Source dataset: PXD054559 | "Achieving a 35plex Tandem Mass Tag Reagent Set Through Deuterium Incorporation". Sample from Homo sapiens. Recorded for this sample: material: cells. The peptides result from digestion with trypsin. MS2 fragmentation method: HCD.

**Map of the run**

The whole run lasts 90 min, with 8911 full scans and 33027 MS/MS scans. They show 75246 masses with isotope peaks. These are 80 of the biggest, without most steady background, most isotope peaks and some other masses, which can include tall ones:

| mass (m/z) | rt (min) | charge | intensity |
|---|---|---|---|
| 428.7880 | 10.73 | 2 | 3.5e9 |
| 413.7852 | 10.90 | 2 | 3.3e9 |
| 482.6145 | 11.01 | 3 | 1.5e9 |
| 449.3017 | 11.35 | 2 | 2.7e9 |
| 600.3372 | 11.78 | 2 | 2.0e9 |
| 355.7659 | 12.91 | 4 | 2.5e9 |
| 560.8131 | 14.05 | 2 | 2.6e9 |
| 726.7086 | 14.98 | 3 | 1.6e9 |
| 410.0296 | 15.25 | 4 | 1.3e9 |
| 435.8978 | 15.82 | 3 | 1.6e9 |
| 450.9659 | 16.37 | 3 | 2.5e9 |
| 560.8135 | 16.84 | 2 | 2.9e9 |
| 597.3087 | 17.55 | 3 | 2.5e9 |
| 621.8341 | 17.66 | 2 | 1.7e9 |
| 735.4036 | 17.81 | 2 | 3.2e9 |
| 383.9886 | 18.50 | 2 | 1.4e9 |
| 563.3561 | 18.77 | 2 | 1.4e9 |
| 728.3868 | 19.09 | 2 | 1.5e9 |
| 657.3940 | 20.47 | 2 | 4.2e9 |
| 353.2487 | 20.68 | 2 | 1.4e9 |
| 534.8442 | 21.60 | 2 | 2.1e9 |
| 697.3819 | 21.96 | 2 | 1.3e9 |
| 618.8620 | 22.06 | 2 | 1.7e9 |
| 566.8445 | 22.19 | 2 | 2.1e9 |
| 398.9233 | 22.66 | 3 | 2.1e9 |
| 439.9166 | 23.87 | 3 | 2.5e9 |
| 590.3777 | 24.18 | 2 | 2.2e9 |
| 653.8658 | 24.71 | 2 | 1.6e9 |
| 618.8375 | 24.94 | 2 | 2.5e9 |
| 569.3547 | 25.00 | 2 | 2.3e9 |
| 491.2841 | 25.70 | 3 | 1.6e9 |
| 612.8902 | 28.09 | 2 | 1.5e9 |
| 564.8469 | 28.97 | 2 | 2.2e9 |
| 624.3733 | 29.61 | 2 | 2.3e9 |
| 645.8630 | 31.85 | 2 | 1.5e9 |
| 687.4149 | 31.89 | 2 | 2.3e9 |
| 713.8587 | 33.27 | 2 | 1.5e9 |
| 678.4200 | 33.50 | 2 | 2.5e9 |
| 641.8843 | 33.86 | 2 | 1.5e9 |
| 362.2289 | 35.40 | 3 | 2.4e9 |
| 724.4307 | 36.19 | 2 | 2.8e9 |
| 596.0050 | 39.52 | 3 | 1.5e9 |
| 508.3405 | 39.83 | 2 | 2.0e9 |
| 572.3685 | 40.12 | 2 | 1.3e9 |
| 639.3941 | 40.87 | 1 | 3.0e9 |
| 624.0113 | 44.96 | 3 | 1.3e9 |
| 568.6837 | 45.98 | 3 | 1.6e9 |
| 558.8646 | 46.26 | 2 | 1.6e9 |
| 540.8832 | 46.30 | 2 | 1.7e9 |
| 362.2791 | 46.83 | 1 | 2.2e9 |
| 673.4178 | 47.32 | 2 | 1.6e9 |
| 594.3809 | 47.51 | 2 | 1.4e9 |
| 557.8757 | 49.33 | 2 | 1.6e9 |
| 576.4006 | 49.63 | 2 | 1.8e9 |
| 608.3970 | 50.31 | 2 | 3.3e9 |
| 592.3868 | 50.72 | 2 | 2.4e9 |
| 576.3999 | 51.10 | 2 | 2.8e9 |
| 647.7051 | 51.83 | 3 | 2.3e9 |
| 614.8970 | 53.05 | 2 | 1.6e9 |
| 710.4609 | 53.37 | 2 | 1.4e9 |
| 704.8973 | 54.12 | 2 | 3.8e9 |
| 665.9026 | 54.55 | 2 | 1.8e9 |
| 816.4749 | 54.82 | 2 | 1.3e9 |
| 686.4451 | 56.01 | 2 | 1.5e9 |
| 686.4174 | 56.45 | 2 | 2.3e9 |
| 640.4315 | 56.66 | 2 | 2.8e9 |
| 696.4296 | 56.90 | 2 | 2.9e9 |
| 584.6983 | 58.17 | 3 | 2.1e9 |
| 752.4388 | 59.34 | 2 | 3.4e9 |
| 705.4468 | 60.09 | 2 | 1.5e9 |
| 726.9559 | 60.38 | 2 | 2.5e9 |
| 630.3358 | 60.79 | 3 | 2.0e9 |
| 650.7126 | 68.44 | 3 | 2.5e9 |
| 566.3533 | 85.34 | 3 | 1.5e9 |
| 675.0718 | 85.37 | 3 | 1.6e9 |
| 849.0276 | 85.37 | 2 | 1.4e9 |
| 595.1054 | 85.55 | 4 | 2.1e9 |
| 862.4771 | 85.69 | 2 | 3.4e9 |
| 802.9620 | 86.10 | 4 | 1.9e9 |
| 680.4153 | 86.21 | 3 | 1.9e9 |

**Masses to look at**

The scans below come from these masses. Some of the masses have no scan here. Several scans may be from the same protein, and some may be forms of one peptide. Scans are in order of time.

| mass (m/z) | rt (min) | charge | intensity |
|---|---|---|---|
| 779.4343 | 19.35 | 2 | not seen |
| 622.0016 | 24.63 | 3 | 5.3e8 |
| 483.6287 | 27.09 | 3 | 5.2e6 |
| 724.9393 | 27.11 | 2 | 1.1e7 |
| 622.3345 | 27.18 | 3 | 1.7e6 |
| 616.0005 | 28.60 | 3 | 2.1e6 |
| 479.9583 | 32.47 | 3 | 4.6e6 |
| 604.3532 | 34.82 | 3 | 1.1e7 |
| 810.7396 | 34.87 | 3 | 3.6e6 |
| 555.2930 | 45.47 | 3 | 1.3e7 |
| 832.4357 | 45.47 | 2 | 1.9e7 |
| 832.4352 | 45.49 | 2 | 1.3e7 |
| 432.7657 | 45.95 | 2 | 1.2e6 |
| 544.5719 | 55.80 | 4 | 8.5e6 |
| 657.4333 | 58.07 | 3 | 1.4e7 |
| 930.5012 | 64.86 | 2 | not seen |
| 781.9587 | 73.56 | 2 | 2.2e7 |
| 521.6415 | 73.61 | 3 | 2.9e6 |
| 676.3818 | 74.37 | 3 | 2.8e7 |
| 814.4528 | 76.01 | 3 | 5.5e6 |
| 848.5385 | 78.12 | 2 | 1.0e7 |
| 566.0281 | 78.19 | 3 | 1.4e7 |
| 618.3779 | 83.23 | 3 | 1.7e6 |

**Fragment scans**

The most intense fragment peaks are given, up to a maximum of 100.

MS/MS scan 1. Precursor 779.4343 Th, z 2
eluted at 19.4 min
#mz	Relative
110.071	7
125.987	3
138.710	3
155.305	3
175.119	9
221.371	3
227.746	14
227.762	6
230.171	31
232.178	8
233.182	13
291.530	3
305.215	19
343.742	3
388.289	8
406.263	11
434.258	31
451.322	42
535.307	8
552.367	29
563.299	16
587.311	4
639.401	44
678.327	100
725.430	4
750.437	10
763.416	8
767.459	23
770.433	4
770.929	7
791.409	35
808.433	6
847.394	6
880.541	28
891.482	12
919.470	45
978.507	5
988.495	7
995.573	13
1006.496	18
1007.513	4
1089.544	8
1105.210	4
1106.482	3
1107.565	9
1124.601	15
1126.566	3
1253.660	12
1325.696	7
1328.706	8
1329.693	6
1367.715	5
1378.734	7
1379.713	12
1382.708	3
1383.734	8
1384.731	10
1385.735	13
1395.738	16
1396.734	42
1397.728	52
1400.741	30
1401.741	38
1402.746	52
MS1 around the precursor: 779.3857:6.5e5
Match: (tmtpro)-EEDLQSTK(tmtpro)
P(correct): 0.99
Source protein: Endoplasmic reticulum lectin 1 (ERLEC1, Q96DZ1)
Annotation: 451.322 = y1 | 552.367 = y2 | 639.401 = y3 | 767.459 = y4 | 880.541 = y5 | 995.573 = y6 | 1124.601 = y7 | 434.258 = b1 | 563.299 = b2 | 678.327 = b3 | 791.409 = b4 | 919.470 = b5 | 1006.496 = b6 | 750.437 = y4-NH3 | 988.495 = b6-H2O | 1089.544 = b7-H2O | 406.263 = a1 | 535.307 = a2 | 763.416 = a4 | 978.507 = a6 | 770.433 = parent-H2O^2 | 770.929 = parent-NH3^2 | 305.215 = cleaved tag

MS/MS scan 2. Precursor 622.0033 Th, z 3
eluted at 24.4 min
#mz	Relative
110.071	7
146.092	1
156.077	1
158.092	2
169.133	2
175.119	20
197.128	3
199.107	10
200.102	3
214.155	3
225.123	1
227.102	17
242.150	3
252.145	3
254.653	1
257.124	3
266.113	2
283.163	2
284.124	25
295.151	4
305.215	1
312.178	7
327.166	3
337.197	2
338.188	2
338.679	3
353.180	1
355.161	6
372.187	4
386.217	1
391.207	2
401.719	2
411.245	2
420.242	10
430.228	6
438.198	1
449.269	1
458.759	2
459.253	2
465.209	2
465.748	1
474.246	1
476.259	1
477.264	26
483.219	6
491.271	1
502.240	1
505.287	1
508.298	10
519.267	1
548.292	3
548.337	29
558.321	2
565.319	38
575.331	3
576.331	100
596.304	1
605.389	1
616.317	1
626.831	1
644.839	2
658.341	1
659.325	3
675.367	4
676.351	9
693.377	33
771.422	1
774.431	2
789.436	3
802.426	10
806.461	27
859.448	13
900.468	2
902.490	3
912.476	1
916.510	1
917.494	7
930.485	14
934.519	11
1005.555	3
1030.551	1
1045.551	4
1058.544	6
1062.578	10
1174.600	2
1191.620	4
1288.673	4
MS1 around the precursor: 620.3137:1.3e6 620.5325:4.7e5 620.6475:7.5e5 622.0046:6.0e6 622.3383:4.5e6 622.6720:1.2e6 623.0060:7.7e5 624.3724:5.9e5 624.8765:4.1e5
Match: (tmtpro)-DGVPEGAQLQGPVHR
P(correct): 0.99
Source protein: Y-box-binding protein 3 (YBX3, P16989)
Annotation: 175.119 = y1 | 312.178 = y2 | 411.245 = y3 | 508.298 = y4 | 254.653 = y4^2 | 565.319 = y5 | 283.163 = y5^2 | 693.377 = y6 | 806.461 = y7 | 934.519 = y8 | 1005.555 = y9 | 1062.578 = y10 | 1191.620 = y11 | 1288.673 = y12 | 644.839 = y12^2 | 430.228 = y12^3 | 420.242 = b1 | 477.264 = b2 | 576.331 = b3 | 802.426 = b5 | 859.448 = b6 | 930.485 = b7 | 1058.544 = b8 | 158.092 = y1-NH3 | 295.151 = y2-NH3 | 491.271 = y4-NH3 | 548.292 = y5-NH3 | 676.351 = y6-NH3 | 338.679 = y6-NH3^2 | 789.436 = y7-NH3 | 917.494 = y8-NH3 | 1045.551 = y10-NH3 | 1174.600 = y11-NH3 | 459.253 = b2-H2O | 558.321 = b3-H2O | 912.476 = b7-H2O | 449.269 = a2 | 548.337 = a3 | 774.431 = a5 | 902.490 = a7 | 1030.551 = a8 | 169.133 = internal VP-CO | 197.128 = internal VP | 199.107 = internal PE-CO | 200.102 = internal AQ | 214.155 = internal QL-CO | 227.102 = internal PE | 242.150 = internal QL | 257.124 = internal GAQ | 266.113 = internal PEG-H2O | 284.124 = internal PEG | 355.161 = internal PEGA | 391.207 = internal GPVH | 483.219 = internal PEGAQ | 596.304 = internal PEGAQL | 110.071 = H immonium | 305.215 = cleaved tag

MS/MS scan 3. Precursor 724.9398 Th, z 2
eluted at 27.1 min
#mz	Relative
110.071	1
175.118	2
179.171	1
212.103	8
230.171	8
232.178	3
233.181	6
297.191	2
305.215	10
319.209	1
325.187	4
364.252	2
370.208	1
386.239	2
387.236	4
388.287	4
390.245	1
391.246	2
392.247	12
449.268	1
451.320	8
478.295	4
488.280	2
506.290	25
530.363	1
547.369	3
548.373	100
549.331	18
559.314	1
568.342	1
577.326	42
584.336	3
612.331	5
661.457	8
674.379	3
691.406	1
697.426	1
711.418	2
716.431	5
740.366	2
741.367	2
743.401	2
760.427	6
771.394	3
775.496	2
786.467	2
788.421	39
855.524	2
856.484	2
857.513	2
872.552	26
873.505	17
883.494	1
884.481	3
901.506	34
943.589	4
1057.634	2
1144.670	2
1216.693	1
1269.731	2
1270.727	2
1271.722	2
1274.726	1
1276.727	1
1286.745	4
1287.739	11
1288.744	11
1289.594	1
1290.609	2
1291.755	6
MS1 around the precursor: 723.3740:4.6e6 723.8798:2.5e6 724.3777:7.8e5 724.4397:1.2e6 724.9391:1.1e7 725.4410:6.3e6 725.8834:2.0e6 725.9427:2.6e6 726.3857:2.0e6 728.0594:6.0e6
Match: (tmtpro)-SNAPNIPK(tmtpro)
P(correct): 0.99
Source protein: Oligosaccharyltransferase complex subunit OSTC (OSTC, Q9NRP0)
Annotation: 451.320 = y1 | 548.373 = y2 | 661.457 = y3 | 775.496 = y4 | 872.552 = y5 | 943.589 = y6 | 1057.634 = y7 | 392.247 = b1 | 506.290 = b2 | 577.326 = b3 | 674.379 = b4 | 788.421 = b5 | 901.506 = b6 | 530.363 = y2-H2O | 855.524 = y5-NH3 | 488.280 = b2-H2O | 559.314 = b3-H2O | 771.394 = b5-NH3 | 883.494 = b6-H2O | 884.481 = b6-NH3 | 364.252 = a1 | 478.295 = a2 | 549.331 = a3 | 760.427 = a5 | 716.431 = parent-NH3^2 | 212.103 = internal PN | 325.187 = internal PNI | 305.215 = cleaved tag

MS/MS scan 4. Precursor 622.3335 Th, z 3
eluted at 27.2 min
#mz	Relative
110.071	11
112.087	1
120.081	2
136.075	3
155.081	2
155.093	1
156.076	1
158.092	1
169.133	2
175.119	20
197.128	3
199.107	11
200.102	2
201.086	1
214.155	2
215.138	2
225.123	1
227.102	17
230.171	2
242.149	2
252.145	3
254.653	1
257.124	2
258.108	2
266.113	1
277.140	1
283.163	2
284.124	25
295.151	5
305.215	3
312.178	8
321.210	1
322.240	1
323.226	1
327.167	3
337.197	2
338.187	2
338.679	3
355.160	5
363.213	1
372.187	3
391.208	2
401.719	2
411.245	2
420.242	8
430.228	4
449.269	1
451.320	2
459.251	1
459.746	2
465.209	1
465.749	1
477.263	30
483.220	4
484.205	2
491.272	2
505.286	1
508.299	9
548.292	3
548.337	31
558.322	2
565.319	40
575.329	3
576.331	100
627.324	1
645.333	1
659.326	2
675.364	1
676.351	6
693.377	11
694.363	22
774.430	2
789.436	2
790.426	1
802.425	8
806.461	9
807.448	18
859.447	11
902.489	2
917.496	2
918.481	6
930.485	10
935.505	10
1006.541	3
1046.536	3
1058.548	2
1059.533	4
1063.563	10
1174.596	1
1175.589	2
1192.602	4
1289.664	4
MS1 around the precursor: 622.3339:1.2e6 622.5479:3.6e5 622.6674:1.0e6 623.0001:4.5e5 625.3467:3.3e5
Compared with scan 2, the neutral mass is about 0.99 Da heavier. Recurring here: scan 2's b8, y1, y2, y3, y4, y4^2, y5 and y5^2. Shifted by that mass: scan 2's y6 to 694.363, y7 to 807.448, y8 to 935.505, y9 to 1006.541, y10 to 1063.563.
Match: (tmtpro)-DGVPEGAQLQ(deam)GPVHR
P(correct): 0.55
Other possibilities: (tmtpro)-DGVPEGAQ(deam)LQGPVHR - 0.40
Same sequence; the site is what is uncertain.
Source protein: Y-box-binding protein 3 (YBX3, P16989)
Annotation (first sequence): 175.119 = y1 | 312.178 = y2 | 411.245 = y3 | 508.299 = y4 | 254.653 = y4^2 | 565.319 = y5 | 283.163 = y5^2 | 694.363 = y6 | 807.448 = y7 | 935.505 = y8 | 1006.541 = y9 | 1063.563 = y10 | 1192.602 = y11 | 1289.664 = y12 | 645.333 = y12^2 | 420.242 = b1 | 477.263 = b2 | 576.331 = b3 | 802.425 = b5 | 859.447 = b6 | 930.485 = b7 | 1058.548 = b8 | 158.092 = y1-NH3 | 295.151 = y2-NH3 | 491.272 = y4-NH3 | 548.292 = y5-NH3 | 790.426 = y7-NH3 | 918.481 = y8-NH3 | 459.746 = y8-NH3^2 | 1046.536 = y10-NH3 | 1174.596 = y11-H2O | 1175.589 = y11-NH3 | 459.251 = b2-H2O | 558.322 = b3-H2O | 449.269 = a2 | 548.337 = a3 | 774.430 = a5 | 902.489 = a7 | 155.081 = internal GP | 169.133 = internal VP-CO | 197.128 = internal VP | 199.107 = internal PE-CO | 200.102 = internal AQ | 214.155 = internal QL-CO | 227.102 = internal PE | 242.149 = internal QL | 257.124 = internal GAQ | 258.108 = internal EGA | 266.113 = internal PEG-H2O | 284.124 = internal PEG | 355.160 = internal PEGA | 391.208 = internal GPVH | 483.220 = internal PEGAQ | 110.071 = H immonium | 112.087 = R-NH3 immonium | 305.215 = cleaved tag

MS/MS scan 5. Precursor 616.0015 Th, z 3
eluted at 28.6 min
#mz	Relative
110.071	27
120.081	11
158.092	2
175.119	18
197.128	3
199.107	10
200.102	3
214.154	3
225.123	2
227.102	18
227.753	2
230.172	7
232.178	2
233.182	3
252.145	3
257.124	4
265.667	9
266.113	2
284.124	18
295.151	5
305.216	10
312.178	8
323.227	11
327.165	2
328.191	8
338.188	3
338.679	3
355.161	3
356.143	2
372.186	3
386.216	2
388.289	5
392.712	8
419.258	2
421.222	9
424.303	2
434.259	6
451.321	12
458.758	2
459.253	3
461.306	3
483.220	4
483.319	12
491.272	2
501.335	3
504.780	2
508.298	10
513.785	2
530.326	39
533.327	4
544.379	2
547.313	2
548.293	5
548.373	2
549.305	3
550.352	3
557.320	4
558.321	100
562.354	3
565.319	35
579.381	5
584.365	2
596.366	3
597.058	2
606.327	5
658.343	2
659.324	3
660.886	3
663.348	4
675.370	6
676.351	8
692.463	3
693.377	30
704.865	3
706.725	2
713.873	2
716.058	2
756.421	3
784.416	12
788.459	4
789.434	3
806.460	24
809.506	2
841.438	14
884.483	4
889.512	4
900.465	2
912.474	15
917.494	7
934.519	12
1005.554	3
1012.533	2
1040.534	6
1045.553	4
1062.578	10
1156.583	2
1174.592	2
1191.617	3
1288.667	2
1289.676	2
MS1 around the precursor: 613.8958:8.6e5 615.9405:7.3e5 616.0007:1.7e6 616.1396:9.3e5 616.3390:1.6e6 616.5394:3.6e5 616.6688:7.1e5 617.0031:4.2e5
Relative to scan 2, the neutral mass is about 18.01 Da lighter. The peaks in common include that scan's y5, y6, y7, y8, y9, y10, y11 and y12. Moved by the same mass: that scan's b2 to 459.253, b3 to 558.321, b5 to 784.416, b6 to 841.438, b7 to 912.474.
Match: (tmtpro)-D(-h2o)GVPEGAQLQGPVHR
P(correct): 0.85
Source protein: Y-box-binding protein 3 (YBX3, P16989)
Annotation: 175.119 = y1 | 312.178 = y2 | 508.298 = y4 | 565.319 = y5 | 693.377 = y6 | 806.460 = y7 | 934.519 = y8 | 1005.554 = y9 | 1062.578 = y10 | 1191.617 = y11 | 1288.667 = y12 | 459.253 = b2 | 558.321 = b3 | 784.416 = b5 | 841.438 = b6 | 912.474 = b7 | 1040.534 = b8 | 158.092 = y1-NH3 | 295.151 = y2-NH3 | 491.272 = y4-NH3 | 548.293 = y5-NH3 | 676.351 = y6-NH3 | 338.679 = y6-NH3^2 | 789.434 = y7-NH3 | 917.494 = y8-NH3 | 1045.553 = y10-NH3 | 1174.592 = y11-NH3 | 713.873 = y14-H2O^2 | 530.326 = a3 | 756.421 = a5 | 884.483 = a7 | 1012.533 = a8 | 197.128 = internal VP | 199.107 = internal PE-CO | 200.102 = internal AQ | 227.102 = internal PE | 257.124 = internal GAQ | 266.113 = internal PEG-H2O | 284.124 = internal PEG | 355.161 = internal PEGA | 483.220 = internal PEGAQ | 110.071 = H immonium | 305.216 = cleaved tag | 1289.676 = y12 isotope

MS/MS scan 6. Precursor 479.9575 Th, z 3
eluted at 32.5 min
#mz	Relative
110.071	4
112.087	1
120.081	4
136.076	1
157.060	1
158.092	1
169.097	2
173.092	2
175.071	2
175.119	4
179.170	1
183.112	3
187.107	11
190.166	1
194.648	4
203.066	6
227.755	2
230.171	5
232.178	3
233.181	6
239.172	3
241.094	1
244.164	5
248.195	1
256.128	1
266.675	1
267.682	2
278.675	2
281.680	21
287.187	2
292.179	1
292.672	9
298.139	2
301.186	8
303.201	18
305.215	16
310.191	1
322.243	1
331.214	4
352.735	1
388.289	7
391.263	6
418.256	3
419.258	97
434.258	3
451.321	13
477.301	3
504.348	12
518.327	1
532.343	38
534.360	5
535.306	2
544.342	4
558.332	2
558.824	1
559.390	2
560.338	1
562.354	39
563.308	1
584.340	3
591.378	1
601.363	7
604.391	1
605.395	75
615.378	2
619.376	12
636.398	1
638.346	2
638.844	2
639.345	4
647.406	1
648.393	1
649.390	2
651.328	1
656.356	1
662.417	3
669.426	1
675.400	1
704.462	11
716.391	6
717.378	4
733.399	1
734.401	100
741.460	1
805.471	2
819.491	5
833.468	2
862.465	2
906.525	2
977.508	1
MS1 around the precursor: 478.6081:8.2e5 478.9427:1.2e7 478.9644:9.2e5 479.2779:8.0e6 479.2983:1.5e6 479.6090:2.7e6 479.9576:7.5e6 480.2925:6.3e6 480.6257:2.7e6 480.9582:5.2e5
Match: (tmtpro)-NLSDVAT(-h2o)K(tmtpro)
P(correct): 0.90
Source protein: Junction plakoglobin (JUP, P14923)
Annotation: 451.321 = y1 | 534.360 = y2 | 267.682 = y2^2 | 605.395 = y3 | 303.201 = y3^2 | 704.462 = y4 | 352.735 = y4^2 | 819.491 = y5 | 906.525 = y6 | 419.258 = b1 | 532.343 = b2 | 619.376 = b3 | 734.401 = b4 | 833.468 = b5 | 601.363 = b3-H2O | 716.391 = b4-H2O | 717.378 = b4-NH3 | 391.263 = a1 | 504.348 = a2 | 591.378 = a3 | 805.471 = a5 | 175.071 = internal SD-CO | 203.066 = internal SD | 305.215 = cleaved tag

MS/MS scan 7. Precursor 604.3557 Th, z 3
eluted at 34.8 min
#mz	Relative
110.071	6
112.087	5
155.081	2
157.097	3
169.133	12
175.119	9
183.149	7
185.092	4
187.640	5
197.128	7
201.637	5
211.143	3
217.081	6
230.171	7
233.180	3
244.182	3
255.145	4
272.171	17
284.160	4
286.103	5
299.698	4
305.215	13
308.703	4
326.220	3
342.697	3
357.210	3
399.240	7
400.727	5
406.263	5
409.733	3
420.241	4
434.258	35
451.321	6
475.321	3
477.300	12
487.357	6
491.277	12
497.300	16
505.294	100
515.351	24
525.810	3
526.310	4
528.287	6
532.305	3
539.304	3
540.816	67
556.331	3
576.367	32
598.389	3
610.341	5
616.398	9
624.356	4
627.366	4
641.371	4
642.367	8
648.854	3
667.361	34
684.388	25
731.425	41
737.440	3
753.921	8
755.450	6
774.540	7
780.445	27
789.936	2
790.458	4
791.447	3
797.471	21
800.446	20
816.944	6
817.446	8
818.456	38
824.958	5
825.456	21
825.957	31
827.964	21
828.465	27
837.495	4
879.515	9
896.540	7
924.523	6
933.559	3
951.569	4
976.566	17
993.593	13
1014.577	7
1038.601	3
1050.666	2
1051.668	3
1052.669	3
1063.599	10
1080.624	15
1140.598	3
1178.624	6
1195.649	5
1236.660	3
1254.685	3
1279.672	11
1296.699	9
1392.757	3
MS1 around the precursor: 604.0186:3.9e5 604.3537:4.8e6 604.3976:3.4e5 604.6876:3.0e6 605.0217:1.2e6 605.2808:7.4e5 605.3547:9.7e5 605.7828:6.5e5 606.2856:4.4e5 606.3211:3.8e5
Match: (tmtpro)-PITDSPVLGAQRPR
P(correct): 0.99
Source protein: Methionine adenosyltransferase 2 subunit beta (MAT2B, Q9NZL9)
Annotation: 175.119 = y1 | 272.171 = y2 | 556.331 = y4 | 627.366 = y5 | 684.388 = y6 | 342.697 = y6^2 | 797.471 = y7 | 399.240 = y7^2 | 896.540 = y8 | 993.593 = y9 | 497.300 = y9^2 | 1080.624 = y10 | 540.816 = y10^2 | 1195.649 = y11 | 1296.699 = y12 | 648.854 = y12^2 | 515.351 = b2 | 616.398 = b3 | 731.425 = b4 | 818.456 = b5 | 1014.577 = b7 | 255.145 = y2-NH3 | 539.304 = y4-NH3 | 610.341 = y5-NH3 | 667.361 = y6-NH3 | 780.445 = y7-NH3 | 879.515 = y8-NH3 | 976.566 = y9-NH3 | 1063.599 = y10-NH3 | 532.305 = y10-NH3^2 | 1178.624 = y11-NH3 | 1279.672 = y12-NH3 | 1392.757 = y13-NH3 | 598.389 = b3-H2O | 800.446 = b5-H2O | 487.357 = a2 | 790.458 = a5 | 157.097 = internal SP-CO | 169.133 = internal PV-CO | 185.092 = internal SP | 197.128 = internal PV | 217.081 = internal TD | 284.160 = internal SPV | 112.087 = R-NH3 immonium | 305.215 = cleaved tag

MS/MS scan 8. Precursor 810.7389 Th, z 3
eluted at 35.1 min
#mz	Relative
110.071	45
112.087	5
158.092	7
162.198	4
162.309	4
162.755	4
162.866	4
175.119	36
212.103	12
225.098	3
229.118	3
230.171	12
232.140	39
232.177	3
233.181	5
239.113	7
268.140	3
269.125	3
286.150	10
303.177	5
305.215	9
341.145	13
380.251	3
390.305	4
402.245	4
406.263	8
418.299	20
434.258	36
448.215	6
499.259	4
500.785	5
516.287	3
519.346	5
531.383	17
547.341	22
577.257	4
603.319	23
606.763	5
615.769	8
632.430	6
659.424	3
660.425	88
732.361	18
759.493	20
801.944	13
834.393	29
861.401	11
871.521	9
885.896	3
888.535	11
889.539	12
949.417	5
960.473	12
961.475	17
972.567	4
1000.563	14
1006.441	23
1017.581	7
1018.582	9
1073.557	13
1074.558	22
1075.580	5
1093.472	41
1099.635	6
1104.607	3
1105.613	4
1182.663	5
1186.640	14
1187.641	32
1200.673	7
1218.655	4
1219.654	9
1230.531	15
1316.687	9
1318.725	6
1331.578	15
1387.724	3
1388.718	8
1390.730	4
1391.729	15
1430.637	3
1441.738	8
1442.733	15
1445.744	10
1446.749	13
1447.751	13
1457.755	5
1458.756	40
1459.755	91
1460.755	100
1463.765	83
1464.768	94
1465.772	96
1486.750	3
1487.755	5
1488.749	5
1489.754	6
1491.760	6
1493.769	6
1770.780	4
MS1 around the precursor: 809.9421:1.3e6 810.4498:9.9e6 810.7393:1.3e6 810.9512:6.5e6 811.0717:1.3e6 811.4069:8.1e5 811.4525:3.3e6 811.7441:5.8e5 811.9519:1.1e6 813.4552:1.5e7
Match: (tmtpro)-IIEPNEVTHSGDTGVETDGR
P(correct): 0.99
Source protein: Isoform 3 of Xaa-Pro aminopeptidase 1 (XPNPEP1, Q9NQW7-3)
Annotation: 175.119 = y1 | 232.140 = y2 | 448.215 = y4 | 577.257 = y5 | 834.393 = y8 | 949.417 = y9 | 1006.441 = y10 | 1093.472 = y11 | 1230.531 = y12 | 615.769 = y12^2 | 1331.578 = y13 | 1430.637 = y14 | 1770.780 = y17 | 885.896 = y17^2 | 418.299 = b1 | 531.383 = b2 | 660.425 = b3 | 871.521 = b5 | 1000.563 = b6 | 1099.635 = b7 | 1200.673 = b8 | 158.092 = y1-NH3 | 606.763 = y12-H2O^2 | 1182.663 = b8-H2O | 1463.765 = b11-H2O | 1464.768 = b11-NH3 | 390.305 = a1 | 632.430 = a3 | 972.567 = a6 | 212.103 = internal PN | 225.098 = internal HS | 229.118 = internal EV | 239.113 = internal TH | 341.145 = internal EPN | 110.071 = H immonium | 112.087 = R-NH3 immonium | 305.215 = cleaved tag | 1465.772 = b11-NH3 isotope

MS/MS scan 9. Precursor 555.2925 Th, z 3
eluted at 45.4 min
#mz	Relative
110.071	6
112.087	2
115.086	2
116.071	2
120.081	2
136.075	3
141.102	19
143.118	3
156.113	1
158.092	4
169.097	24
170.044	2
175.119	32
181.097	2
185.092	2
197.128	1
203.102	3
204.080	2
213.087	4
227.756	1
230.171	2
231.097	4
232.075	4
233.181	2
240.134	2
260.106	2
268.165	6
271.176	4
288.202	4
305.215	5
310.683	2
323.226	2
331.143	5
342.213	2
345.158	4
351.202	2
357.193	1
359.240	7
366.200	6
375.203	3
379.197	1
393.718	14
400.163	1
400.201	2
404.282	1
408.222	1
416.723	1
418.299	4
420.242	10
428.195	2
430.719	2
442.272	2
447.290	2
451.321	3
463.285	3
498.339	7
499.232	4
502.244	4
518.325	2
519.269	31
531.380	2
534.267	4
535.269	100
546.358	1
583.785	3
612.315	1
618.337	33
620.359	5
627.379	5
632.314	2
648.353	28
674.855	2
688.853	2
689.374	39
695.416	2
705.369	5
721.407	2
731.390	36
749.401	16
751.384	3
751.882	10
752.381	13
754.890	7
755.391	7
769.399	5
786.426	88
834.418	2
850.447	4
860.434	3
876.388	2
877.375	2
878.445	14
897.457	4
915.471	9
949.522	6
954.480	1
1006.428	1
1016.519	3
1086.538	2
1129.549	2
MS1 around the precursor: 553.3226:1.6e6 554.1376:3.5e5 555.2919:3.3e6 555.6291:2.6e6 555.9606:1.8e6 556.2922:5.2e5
Match: (tmtpro)-DDITEPAVC(cam)ALR
P(correct): 0.99
Source protein: Junction plakoglobin (JUP, P14923)
Annotation: 175.119 = y1 | 288.202 = y2 | 359.240 = y3 | 519.269 = y4 | 618.337 = y5 | 689.374 = y6 | 786.426 = y7 | 393.718 = y7^2 | 915.471 = y8 | 1016.519 = y9 | 420.242 = b1 | 535.269 = b2 | 648.353 = b3 | 749.401 = b4 | 878.445 = b5 | 158.092 = y1-NH3 | 271.176 = y2-NH3 | 342.213 = y3-NH3 | 502.244 = y4-NH3 | 769.399 = y7-NH3 | 897.457 = y8-H2O | 731.390 = b4-H2O | 860.434 = b5-H2O | 620.359 = a3 | 721.407 = a4 | 850.447 = a5 | 141.102 = internal PA-CO | 169.097 = internal PA | 203.102 = internal TE-CO | 204.080 = internal C(cam)A-CO | 213.087 = internal TE-H2O | 231.097 = internal TE | 232.075 = internal C(cam)A | 260.106 = internal VC(cam) | 268.165 = internal PAV | 331.143 = internal AVC(cam) | 345.158 = internal C(cam)AL | 428.195 = internal PAVC(cam) | 499.232 = internal PAVC(cam)A | 612.315 = internal PAVC(cam)AL | 112.087 = R-NH3 immonium | 305.215 = cleaved tag

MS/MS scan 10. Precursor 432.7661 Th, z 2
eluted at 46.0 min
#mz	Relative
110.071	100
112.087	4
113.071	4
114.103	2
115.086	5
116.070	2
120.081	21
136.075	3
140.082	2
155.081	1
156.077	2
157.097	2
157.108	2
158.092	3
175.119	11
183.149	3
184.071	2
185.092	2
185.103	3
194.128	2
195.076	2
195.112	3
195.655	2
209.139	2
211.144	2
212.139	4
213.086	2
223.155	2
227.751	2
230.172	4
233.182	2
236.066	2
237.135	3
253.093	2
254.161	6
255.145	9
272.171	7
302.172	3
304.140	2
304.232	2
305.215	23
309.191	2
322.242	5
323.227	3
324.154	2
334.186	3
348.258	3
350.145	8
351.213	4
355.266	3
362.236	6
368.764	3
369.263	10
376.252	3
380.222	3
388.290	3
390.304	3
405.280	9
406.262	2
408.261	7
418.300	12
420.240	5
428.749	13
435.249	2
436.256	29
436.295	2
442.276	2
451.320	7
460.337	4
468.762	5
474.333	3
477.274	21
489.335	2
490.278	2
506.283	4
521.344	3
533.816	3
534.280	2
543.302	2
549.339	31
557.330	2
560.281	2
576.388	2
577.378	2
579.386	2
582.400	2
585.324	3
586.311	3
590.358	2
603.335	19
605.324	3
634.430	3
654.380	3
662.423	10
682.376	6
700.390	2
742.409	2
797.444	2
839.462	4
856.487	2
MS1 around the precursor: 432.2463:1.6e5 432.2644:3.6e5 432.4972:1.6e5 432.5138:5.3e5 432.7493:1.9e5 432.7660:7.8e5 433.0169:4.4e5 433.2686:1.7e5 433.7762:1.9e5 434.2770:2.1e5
Match: unknown

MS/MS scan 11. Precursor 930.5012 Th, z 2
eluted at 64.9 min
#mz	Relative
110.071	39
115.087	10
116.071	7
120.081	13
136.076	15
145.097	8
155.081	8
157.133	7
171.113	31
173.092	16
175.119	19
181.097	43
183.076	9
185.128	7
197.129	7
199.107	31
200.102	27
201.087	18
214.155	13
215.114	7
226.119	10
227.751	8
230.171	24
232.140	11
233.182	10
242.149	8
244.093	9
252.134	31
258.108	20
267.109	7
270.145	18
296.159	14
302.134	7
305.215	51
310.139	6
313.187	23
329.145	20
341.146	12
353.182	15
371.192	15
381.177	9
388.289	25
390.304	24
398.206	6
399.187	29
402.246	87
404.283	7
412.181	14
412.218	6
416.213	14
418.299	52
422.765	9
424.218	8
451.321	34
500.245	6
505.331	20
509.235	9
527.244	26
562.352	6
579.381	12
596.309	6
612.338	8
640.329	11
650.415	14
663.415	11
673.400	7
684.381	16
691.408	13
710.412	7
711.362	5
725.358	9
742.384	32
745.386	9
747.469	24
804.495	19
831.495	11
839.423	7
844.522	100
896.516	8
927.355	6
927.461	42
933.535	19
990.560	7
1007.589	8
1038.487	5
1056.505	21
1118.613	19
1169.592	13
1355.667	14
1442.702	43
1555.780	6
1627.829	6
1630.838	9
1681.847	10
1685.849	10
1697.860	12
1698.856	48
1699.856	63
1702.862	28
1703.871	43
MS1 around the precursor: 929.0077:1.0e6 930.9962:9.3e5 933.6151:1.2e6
Match: (tmtpro)-ISWLEGQPQDAVGR
P(correct): 0.99
Source protein: DnaJ homolog subfamily C member 17 (DNAJC17, Q9NVM6)
Annotation: 175.119 = y1 | 232.140 = y2 | 402.246 = y4 | 742.384 = y7 | 927.461 = y9 | 1056.505 = y10 | 1169.592 = y11 | 1355.667 = y12 | 1442.702 = y13 | 418.299 = b1 | 505.331 = b2 | 691.408 = b3 | 804.495 = b4 | 933.535 = b5 | 990.560 = b6 | 1118.613 = b7 | 215.114 = y2-NH3 | 500.245 = y5-NH3 | 725.358 = y7-NH3 | 1038.487 = y10-H2O | 673.400 = b3-H2O | 390.304 = a1 | 663.415 = a3 | 341.146 = internal PQD | 412.181 = internal EGQP | 305.215 = cleaved tag

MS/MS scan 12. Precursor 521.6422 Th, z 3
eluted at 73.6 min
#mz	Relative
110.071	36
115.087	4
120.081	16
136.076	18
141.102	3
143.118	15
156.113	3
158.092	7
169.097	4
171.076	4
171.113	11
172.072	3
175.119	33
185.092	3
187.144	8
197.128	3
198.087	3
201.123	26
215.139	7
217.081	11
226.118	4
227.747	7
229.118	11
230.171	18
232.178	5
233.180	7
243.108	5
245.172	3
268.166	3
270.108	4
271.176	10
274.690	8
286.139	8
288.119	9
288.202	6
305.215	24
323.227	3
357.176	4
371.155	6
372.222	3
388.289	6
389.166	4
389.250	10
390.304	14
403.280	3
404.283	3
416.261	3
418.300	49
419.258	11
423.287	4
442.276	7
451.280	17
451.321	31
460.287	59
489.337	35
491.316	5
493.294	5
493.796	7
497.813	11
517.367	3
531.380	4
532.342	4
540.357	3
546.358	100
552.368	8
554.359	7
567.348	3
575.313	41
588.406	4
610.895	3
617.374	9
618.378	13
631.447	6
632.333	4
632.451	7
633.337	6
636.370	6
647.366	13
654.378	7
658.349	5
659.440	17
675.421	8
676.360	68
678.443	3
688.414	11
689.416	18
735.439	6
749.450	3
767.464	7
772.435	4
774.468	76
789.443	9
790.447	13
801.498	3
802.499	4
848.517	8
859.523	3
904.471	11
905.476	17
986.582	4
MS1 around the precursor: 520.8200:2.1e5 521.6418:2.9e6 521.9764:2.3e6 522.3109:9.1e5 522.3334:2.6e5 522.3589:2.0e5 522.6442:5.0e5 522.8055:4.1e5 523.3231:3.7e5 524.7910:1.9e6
Match: (tmtpro)-LAGLDITDATLR
P(correct): 0.99
Source protein: Lysine-specific demethylase 2A (KDM2A, Q9Y2K7)
Annotation: 175.119 = y1 | 288.202 = y2 | 389.250 = y3 | 460.287 = y4 | 575.313 = y5 | 676.360 = y6 | 789.443 = y7 | 904.471 = y8 | 418.300 = b1 | 489.337 = b2 | 546.358 = b3 | 659.440 = b4 | 774.468 = b5 | 158.092 = y1-NH3 | 271.176 = y2-NH3 | 372.222 = y3-NH3 | 442.276 = y4-H2O | 658.349 = y6-H2O | 390.304 = a1 | 631.447 = a4 | 143.118 = internal GL-CO | 171.113 = internal GL | 187.144 = internal IT-CO | 197.128 = internal IT-H2O | 201.123 = internal LD-CO | 215.139 = internal IT | 217.081 = internal TD | 229.118 = internal LD | 270.108 = internal TDA-H2O | 286.139 = internal GLD | 288.119 = internal TDA | 357.176 = internal AGLD | 389.166 = internal TDAT | 305.215 = cleaved tag

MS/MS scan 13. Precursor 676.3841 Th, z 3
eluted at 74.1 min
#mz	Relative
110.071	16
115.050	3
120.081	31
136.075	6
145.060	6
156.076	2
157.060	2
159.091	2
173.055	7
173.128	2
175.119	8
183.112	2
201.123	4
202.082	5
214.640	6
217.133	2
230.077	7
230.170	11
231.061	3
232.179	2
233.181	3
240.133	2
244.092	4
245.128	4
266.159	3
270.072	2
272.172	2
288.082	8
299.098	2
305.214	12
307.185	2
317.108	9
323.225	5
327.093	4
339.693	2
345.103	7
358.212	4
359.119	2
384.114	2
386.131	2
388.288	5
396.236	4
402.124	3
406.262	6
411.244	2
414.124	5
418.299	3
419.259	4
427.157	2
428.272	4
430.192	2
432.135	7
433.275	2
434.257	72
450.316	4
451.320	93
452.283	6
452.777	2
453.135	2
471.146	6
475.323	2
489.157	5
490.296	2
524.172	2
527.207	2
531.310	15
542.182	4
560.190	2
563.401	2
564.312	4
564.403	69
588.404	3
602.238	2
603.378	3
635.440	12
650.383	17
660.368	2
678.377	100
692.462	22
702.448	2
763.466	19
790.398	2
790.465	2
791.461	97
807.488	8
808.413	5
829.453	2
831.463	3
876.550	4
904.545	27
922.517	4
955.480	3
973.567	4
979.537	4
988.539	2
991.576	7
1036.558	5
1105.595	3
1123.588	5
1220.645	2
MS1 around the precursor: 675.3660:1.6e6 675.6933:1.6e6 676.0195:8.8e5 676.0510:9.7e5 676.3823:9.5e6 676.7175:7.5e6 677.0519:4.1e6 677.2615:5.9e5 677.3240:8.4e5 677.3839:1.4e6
Match: (tmtpro)-EPFLLSGGDDGALK(tmtpro)
P(correct): 0.99
Source protein: Glutamate-rich WD repeat-containing protein 1 (GRWD1, Q9BQ67)
Annotation: 451.320 = y1 | 564.403 = y2 | 635.440 = y3 | 692.462 = y4 | 807.488 = y5 | 922.517 = y6 | 979.537 = y7 | 1036.558 = y8 | 1123.588 = y9 | 434.257 = b1 | 531.310 = b2 | 678.377 = b3 | 791.461 = b4 | 904.545 = b5 | 991.576 = b6 | 1220.645 = b9 | 790.465 = y5-NH3 | 660.368 = b3-H2O | 973.567 = b6-H2O | 406.262 = a1 | 650.383 = a3 | 763.466 = a4 | 876.550 = a5 | 115.050 = internal GG | 145.060 = internal SG | 173.055 = internal GD | 173.128 = internal LS-CO | 183.112 = internal LS-H2O | 201.123 = internal LS | 202.082 = internal SGG | 217.133 = internal PF-CO | 230.077 = internal GGD | 231.061 = internal DD | 244.092 = internal DGA | 245.128 = internal PF | 288.082 = internal GDD | 317.108 = internal SGGD | 345.103 = internal GGDD | 358.212 = internal PFL | 359.119 = internal DDGA | 120.081 = F immonium | 305.214 = cleaved tag

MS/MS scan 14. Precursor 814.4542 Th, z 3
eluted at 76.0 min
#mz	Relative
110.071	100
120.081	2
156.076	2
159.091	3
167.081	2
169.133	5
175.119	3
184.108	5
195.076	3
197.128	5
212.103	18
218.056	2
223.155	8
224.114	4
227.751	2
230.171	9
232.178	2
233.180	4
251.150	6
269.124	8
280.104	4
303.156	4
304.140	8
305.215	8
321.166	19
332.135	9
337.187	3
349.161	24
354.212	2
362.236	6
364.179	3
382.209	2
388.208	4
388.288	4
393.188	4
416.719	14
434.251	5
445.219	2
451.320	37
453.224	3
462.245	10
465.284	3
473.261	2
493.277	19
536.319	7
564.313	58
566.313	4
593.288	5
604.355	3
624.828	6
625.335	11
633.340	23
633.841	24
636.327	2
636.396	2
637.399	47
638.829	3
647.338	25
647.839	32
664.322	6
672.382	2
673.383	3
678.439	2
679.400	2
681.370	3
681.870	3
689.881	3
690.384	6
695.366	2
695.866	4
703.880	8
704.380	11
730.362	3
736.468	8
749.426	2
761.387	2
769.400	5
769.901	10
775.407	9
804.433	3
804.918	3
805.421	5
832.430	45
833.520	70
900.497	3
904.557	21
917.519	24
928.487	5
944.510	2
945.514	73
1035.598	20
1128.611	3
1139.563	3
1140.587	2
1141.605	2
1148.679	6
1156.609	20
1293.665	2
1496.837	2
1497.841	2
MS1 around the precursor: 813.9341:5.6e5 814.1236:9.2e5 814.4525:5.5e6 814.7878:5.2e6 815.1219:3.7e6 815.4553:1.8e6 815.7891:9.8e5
Match: (tmtpro)-GMAPNGLPNHIMAPVWK(tmtpro)
P(correct): 0.99
Source protein: General transcription factor 3C polypeptide 2 (GTF3C2, Q8WUA4)
Annotation: 451.320 = y1 | 637.399 = y2 | 736.468 = y3 | 833.520 = y4 | 904.557 = y5 | 1035.598 = y6 | 1148.679 = y7 | 1496.837 = y10 | 362.236 = b1 | 493.277 = b2 | 564.313 = b3 | 775.407 = b5 | 832.430 = b6 | 945.514 = b7 | 1156.609 = b9 | 1293.665 = b10 | 647.338 = b10^2 | 703.880 = b11^2 | 769.400 = b12^2 | 804.918 = b13^2 | 928.487 = b7-NH3 | 638.829 = b10-NH3^2 | 695.366 = b11-NH3^2 | 465.284 = a2 | 536.319 = a3 | 804.433 = a6 | 917.519 = a7 | 1128.611 = a9 | 169.133 = internal PV-CO | 184.108 = internal PN-CO | 197.128 = internal PV | 212.103 = internal PN | 223.155 = internal HI-CO | 251.150 = internal HI | 269.124 = internal PNG | 349.161 = internal PNH | 382.209 = internal PNGL | 453.224 = internal HIMA | 462.245 = internal LPNH | 593.288 = internal PNHIM | 664.322 = internal PNHIMA | 110.071 = H immonium | 159.091 = W immonium | 305.215 = cleaved tag | 647.839 = b10^2 isotope | 695.866 = b11-NH3^2 isotope | 704.380 = b11^2 isotope | 805.421 = b13^2 isotope | 1497.841 = y10 isotope

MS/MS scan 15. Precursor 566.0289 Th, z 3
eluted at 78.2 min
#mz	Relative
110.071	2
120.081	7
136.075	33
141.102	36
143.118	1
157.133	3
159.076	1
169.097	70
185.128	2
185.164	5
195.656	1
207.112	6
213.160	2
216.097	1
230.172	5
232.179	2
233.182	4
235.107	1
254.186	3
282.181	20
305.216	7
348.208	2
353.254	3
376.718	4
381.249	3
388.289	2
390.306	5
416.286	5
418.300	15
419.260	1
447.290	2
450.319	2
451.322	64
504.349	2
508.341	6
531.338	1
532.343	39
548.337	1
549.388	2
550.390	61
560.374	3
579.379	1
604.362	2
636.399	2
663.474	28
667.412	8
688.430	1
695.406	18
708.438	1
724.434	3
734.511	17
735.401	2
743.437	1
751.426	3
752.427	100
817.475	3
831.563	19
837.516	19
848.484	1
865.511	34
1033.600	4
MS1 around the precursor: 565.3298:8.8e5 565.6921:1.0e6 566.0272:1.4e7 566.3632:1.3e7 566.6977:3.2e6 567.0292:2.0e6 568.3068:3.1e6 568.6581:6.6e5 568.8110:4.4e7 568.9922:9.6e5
Match: (tmtpro)-LNYGIPAIVK(tmtpro)
P(correct): 0.99
Source protein: Junction plakoglobin (JUP, P14923)
Annotation: 451.322 = y1 | 550.390 = y2 | 663.474 = y3 | 734.511 = y4 | 831.563 = y5 | 416.286 = y5^2 | 418.300 = b1 | 532.343 = b2 | 695.406 = b3 | 752.427 = b4 | 865.511 = b5 | 1033.600 = b7 | 735.401 = b4-NH3 | 848.484 = b5-NH3 | 390.306 = a1 | 504.349 = a2 | 667.412 = a3 | 724.434 = a4 | 837.516 = a5 | 141.102 = internal PA-CO | 157.133 = internal AI-CO | 169.097 = internal PA | 185.128 = internal AI | 185.164 = internal IV-CO | 213.160 = internal IV | 282.181 = internal IPA | 381.249 = internal PAIV | 136.075 = Y immonium | 305.216 = cleaved tag

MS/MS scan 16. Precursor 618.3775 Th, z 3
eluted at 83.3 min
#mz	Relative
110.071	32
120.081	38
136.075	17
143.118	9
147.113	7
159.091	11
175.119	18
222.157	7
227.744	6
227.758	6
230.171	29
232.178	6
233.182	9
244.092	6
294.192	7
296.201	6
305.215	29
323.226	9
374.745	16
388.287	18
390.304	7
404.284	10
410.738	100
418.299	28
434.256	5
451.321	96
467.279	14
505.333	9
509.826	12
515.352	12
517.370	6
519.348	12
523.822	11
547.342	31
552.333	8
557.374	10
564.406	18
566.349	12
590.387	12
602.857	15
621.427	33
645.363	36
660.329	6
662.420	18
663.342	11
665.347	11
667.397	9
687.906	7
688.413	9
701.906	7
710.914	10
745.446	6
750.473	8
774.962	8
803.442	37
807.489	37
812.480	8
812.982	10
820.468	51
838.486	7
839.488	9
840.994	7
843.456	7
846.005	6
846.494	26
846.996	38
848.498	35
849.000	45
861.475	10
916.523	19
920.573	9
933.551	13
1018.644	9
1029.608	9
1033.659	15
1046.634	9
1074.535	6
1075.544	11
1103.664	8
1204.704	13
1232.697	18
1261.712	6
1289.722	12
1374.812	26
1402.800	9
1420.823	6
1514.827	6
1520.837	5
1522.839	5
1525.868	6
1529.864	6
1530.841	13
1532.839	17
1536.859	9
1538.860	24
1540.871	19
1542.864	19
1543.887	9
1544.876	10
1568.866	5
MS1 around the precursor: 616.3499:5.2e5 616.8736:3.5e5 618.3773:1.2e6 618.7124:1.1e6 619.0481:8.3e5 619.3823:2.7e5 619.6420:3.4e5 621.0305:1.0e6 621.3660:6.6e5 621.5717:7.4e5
Match: (tmtpro)-RSIGTGGIQDLK(tmtpro)
P(correct): 0.80
Source protein: Exocyst complex component 5 (EXOC5, O00471), if the peptide is right
Annotation: 451.321 = y1 | 564.406 = y2 | 807.489 = y4 | 920.573 = y5 | 933.551 = b7 | 467.279 = b7^2 | 1046.634 = b8 | 523.822 = b8^2 | 1289.722 = b10 | 645.363 = b10^2 | 1402.800 = b11 | 701.906 = b11^2 | 1374.812 = y11-H2O | 687.906 = y11-H2O^2 | 916.523 = b7-NH3 | 1029.608 = b8-NH3 | 1018.644 = a8 | 305.215 = cleaved tag | 688.413 = y11-H2O^2 isotope

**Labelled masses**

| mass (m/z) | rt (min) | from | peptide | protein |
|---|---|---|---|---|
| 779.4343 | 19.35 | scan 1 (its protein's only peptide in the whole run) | (tmtpro)-EEDLQSTK(tmtpro) | ERLEC1 (rests on one peptide) |
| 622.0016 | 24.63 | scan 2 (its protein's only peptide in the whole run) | (tmtpro)-DGVPEGAQLQGPVHR | YBX3 (rests on one peptide) |
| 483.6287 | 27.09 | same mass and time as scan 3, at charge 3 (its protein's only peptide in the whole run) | (tmtpro)-SNAPNIPK(tmtpro) | OSTC (rests on one peptide) |
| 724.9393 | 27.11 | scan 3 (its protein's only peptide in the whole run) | (tmtpro)-SNAPNIPK(tmtpro) | OSTC (rests on one peptide) |
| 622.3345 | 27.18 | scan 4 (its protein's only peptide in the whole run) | (tmtpro)-DGVPEGAQLQ(deam)GPVHR (site uncertain) | YBX3 (rests on one peptide) |
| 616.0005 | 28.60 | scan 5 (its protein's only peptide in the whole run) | (tmtpro)-D(-h2o)GVPEGAQLQGPVHR | YBX3 (rests on one peptide) |
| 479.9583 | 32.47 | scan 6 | (tmtpro)-NLSDVAT(-h2o)K(tmtpro) | JUP |
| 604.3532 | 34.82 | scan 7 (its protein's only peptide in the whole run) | (tmtpro)-PITDSPVLGAQRPR | MAT2B (rests on one peptide) |
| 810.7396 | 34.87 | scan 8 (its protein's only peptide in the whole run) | (tmtpro)-IIEPNEVTHSGDTGVETDGR | XPNPEP1 (rests on one peptide) |
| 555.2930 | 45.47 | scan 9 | (tmtpro)-DDITEPAVC(cam)ALR | JUP |
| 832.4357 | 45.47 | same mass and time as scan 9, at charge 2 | (tmtpro)-DDITEPAVC(cam)ALR | JUP |
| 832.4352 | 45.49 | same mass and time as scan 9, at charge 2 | (tmtpro)-DDITEPAVC(cam)ALR | JUP |
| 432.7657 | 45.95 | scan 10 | unassigned | - |
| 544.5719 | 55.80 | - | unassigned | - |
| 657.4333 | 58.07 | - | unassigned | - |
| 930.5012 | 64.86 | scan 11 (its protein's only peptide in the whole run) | (tmtpro)-ISWLEGQPQDAVGR | DNAJC17 (rests on one peptide) |
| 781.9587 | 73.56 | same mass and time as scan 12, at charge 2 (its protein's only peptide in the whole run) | (tmtpro)-LAGLDITDATLR | KDM2A (rests on one peptide) |
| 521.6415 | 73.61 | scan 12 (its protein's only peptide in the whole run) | (tmtpro)-LAGLDITDATLR | KDM2A (rests on one peptide) |
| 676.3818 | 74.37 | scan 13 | (tmtpro)-EPFLLSGGDDGALK(tmtpro) | GRWD1 |
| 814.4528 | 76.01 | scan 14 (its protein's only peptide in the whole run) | (tmtpro)-GMAPNGLPNHIMAPVWK(tmtpro) | GTF3C2 (rests on one peptide) |
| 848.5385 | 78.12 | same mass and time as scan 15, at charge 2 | (tmtpro)-LNYGIPAIVK(tmtpro) | JUP |
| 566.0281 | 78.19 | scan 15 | (tmtpro)-LNYGIPAIVK(tmtpro) | JUP |
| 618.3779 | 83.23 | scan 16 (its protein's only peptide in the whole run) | (tmtpro)-RSIGTGGIQDLK(tmtpro) (uncertain) | EXOC5, if the peptide is right (rests on one peptide) |

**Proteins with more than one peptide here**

- Scans 6, 9 and 15: 3 peptides of Junction plakoglobin (JUP, P14923). These scans cover residues 378-385, 449-460 and 478-487 of its 745 residues.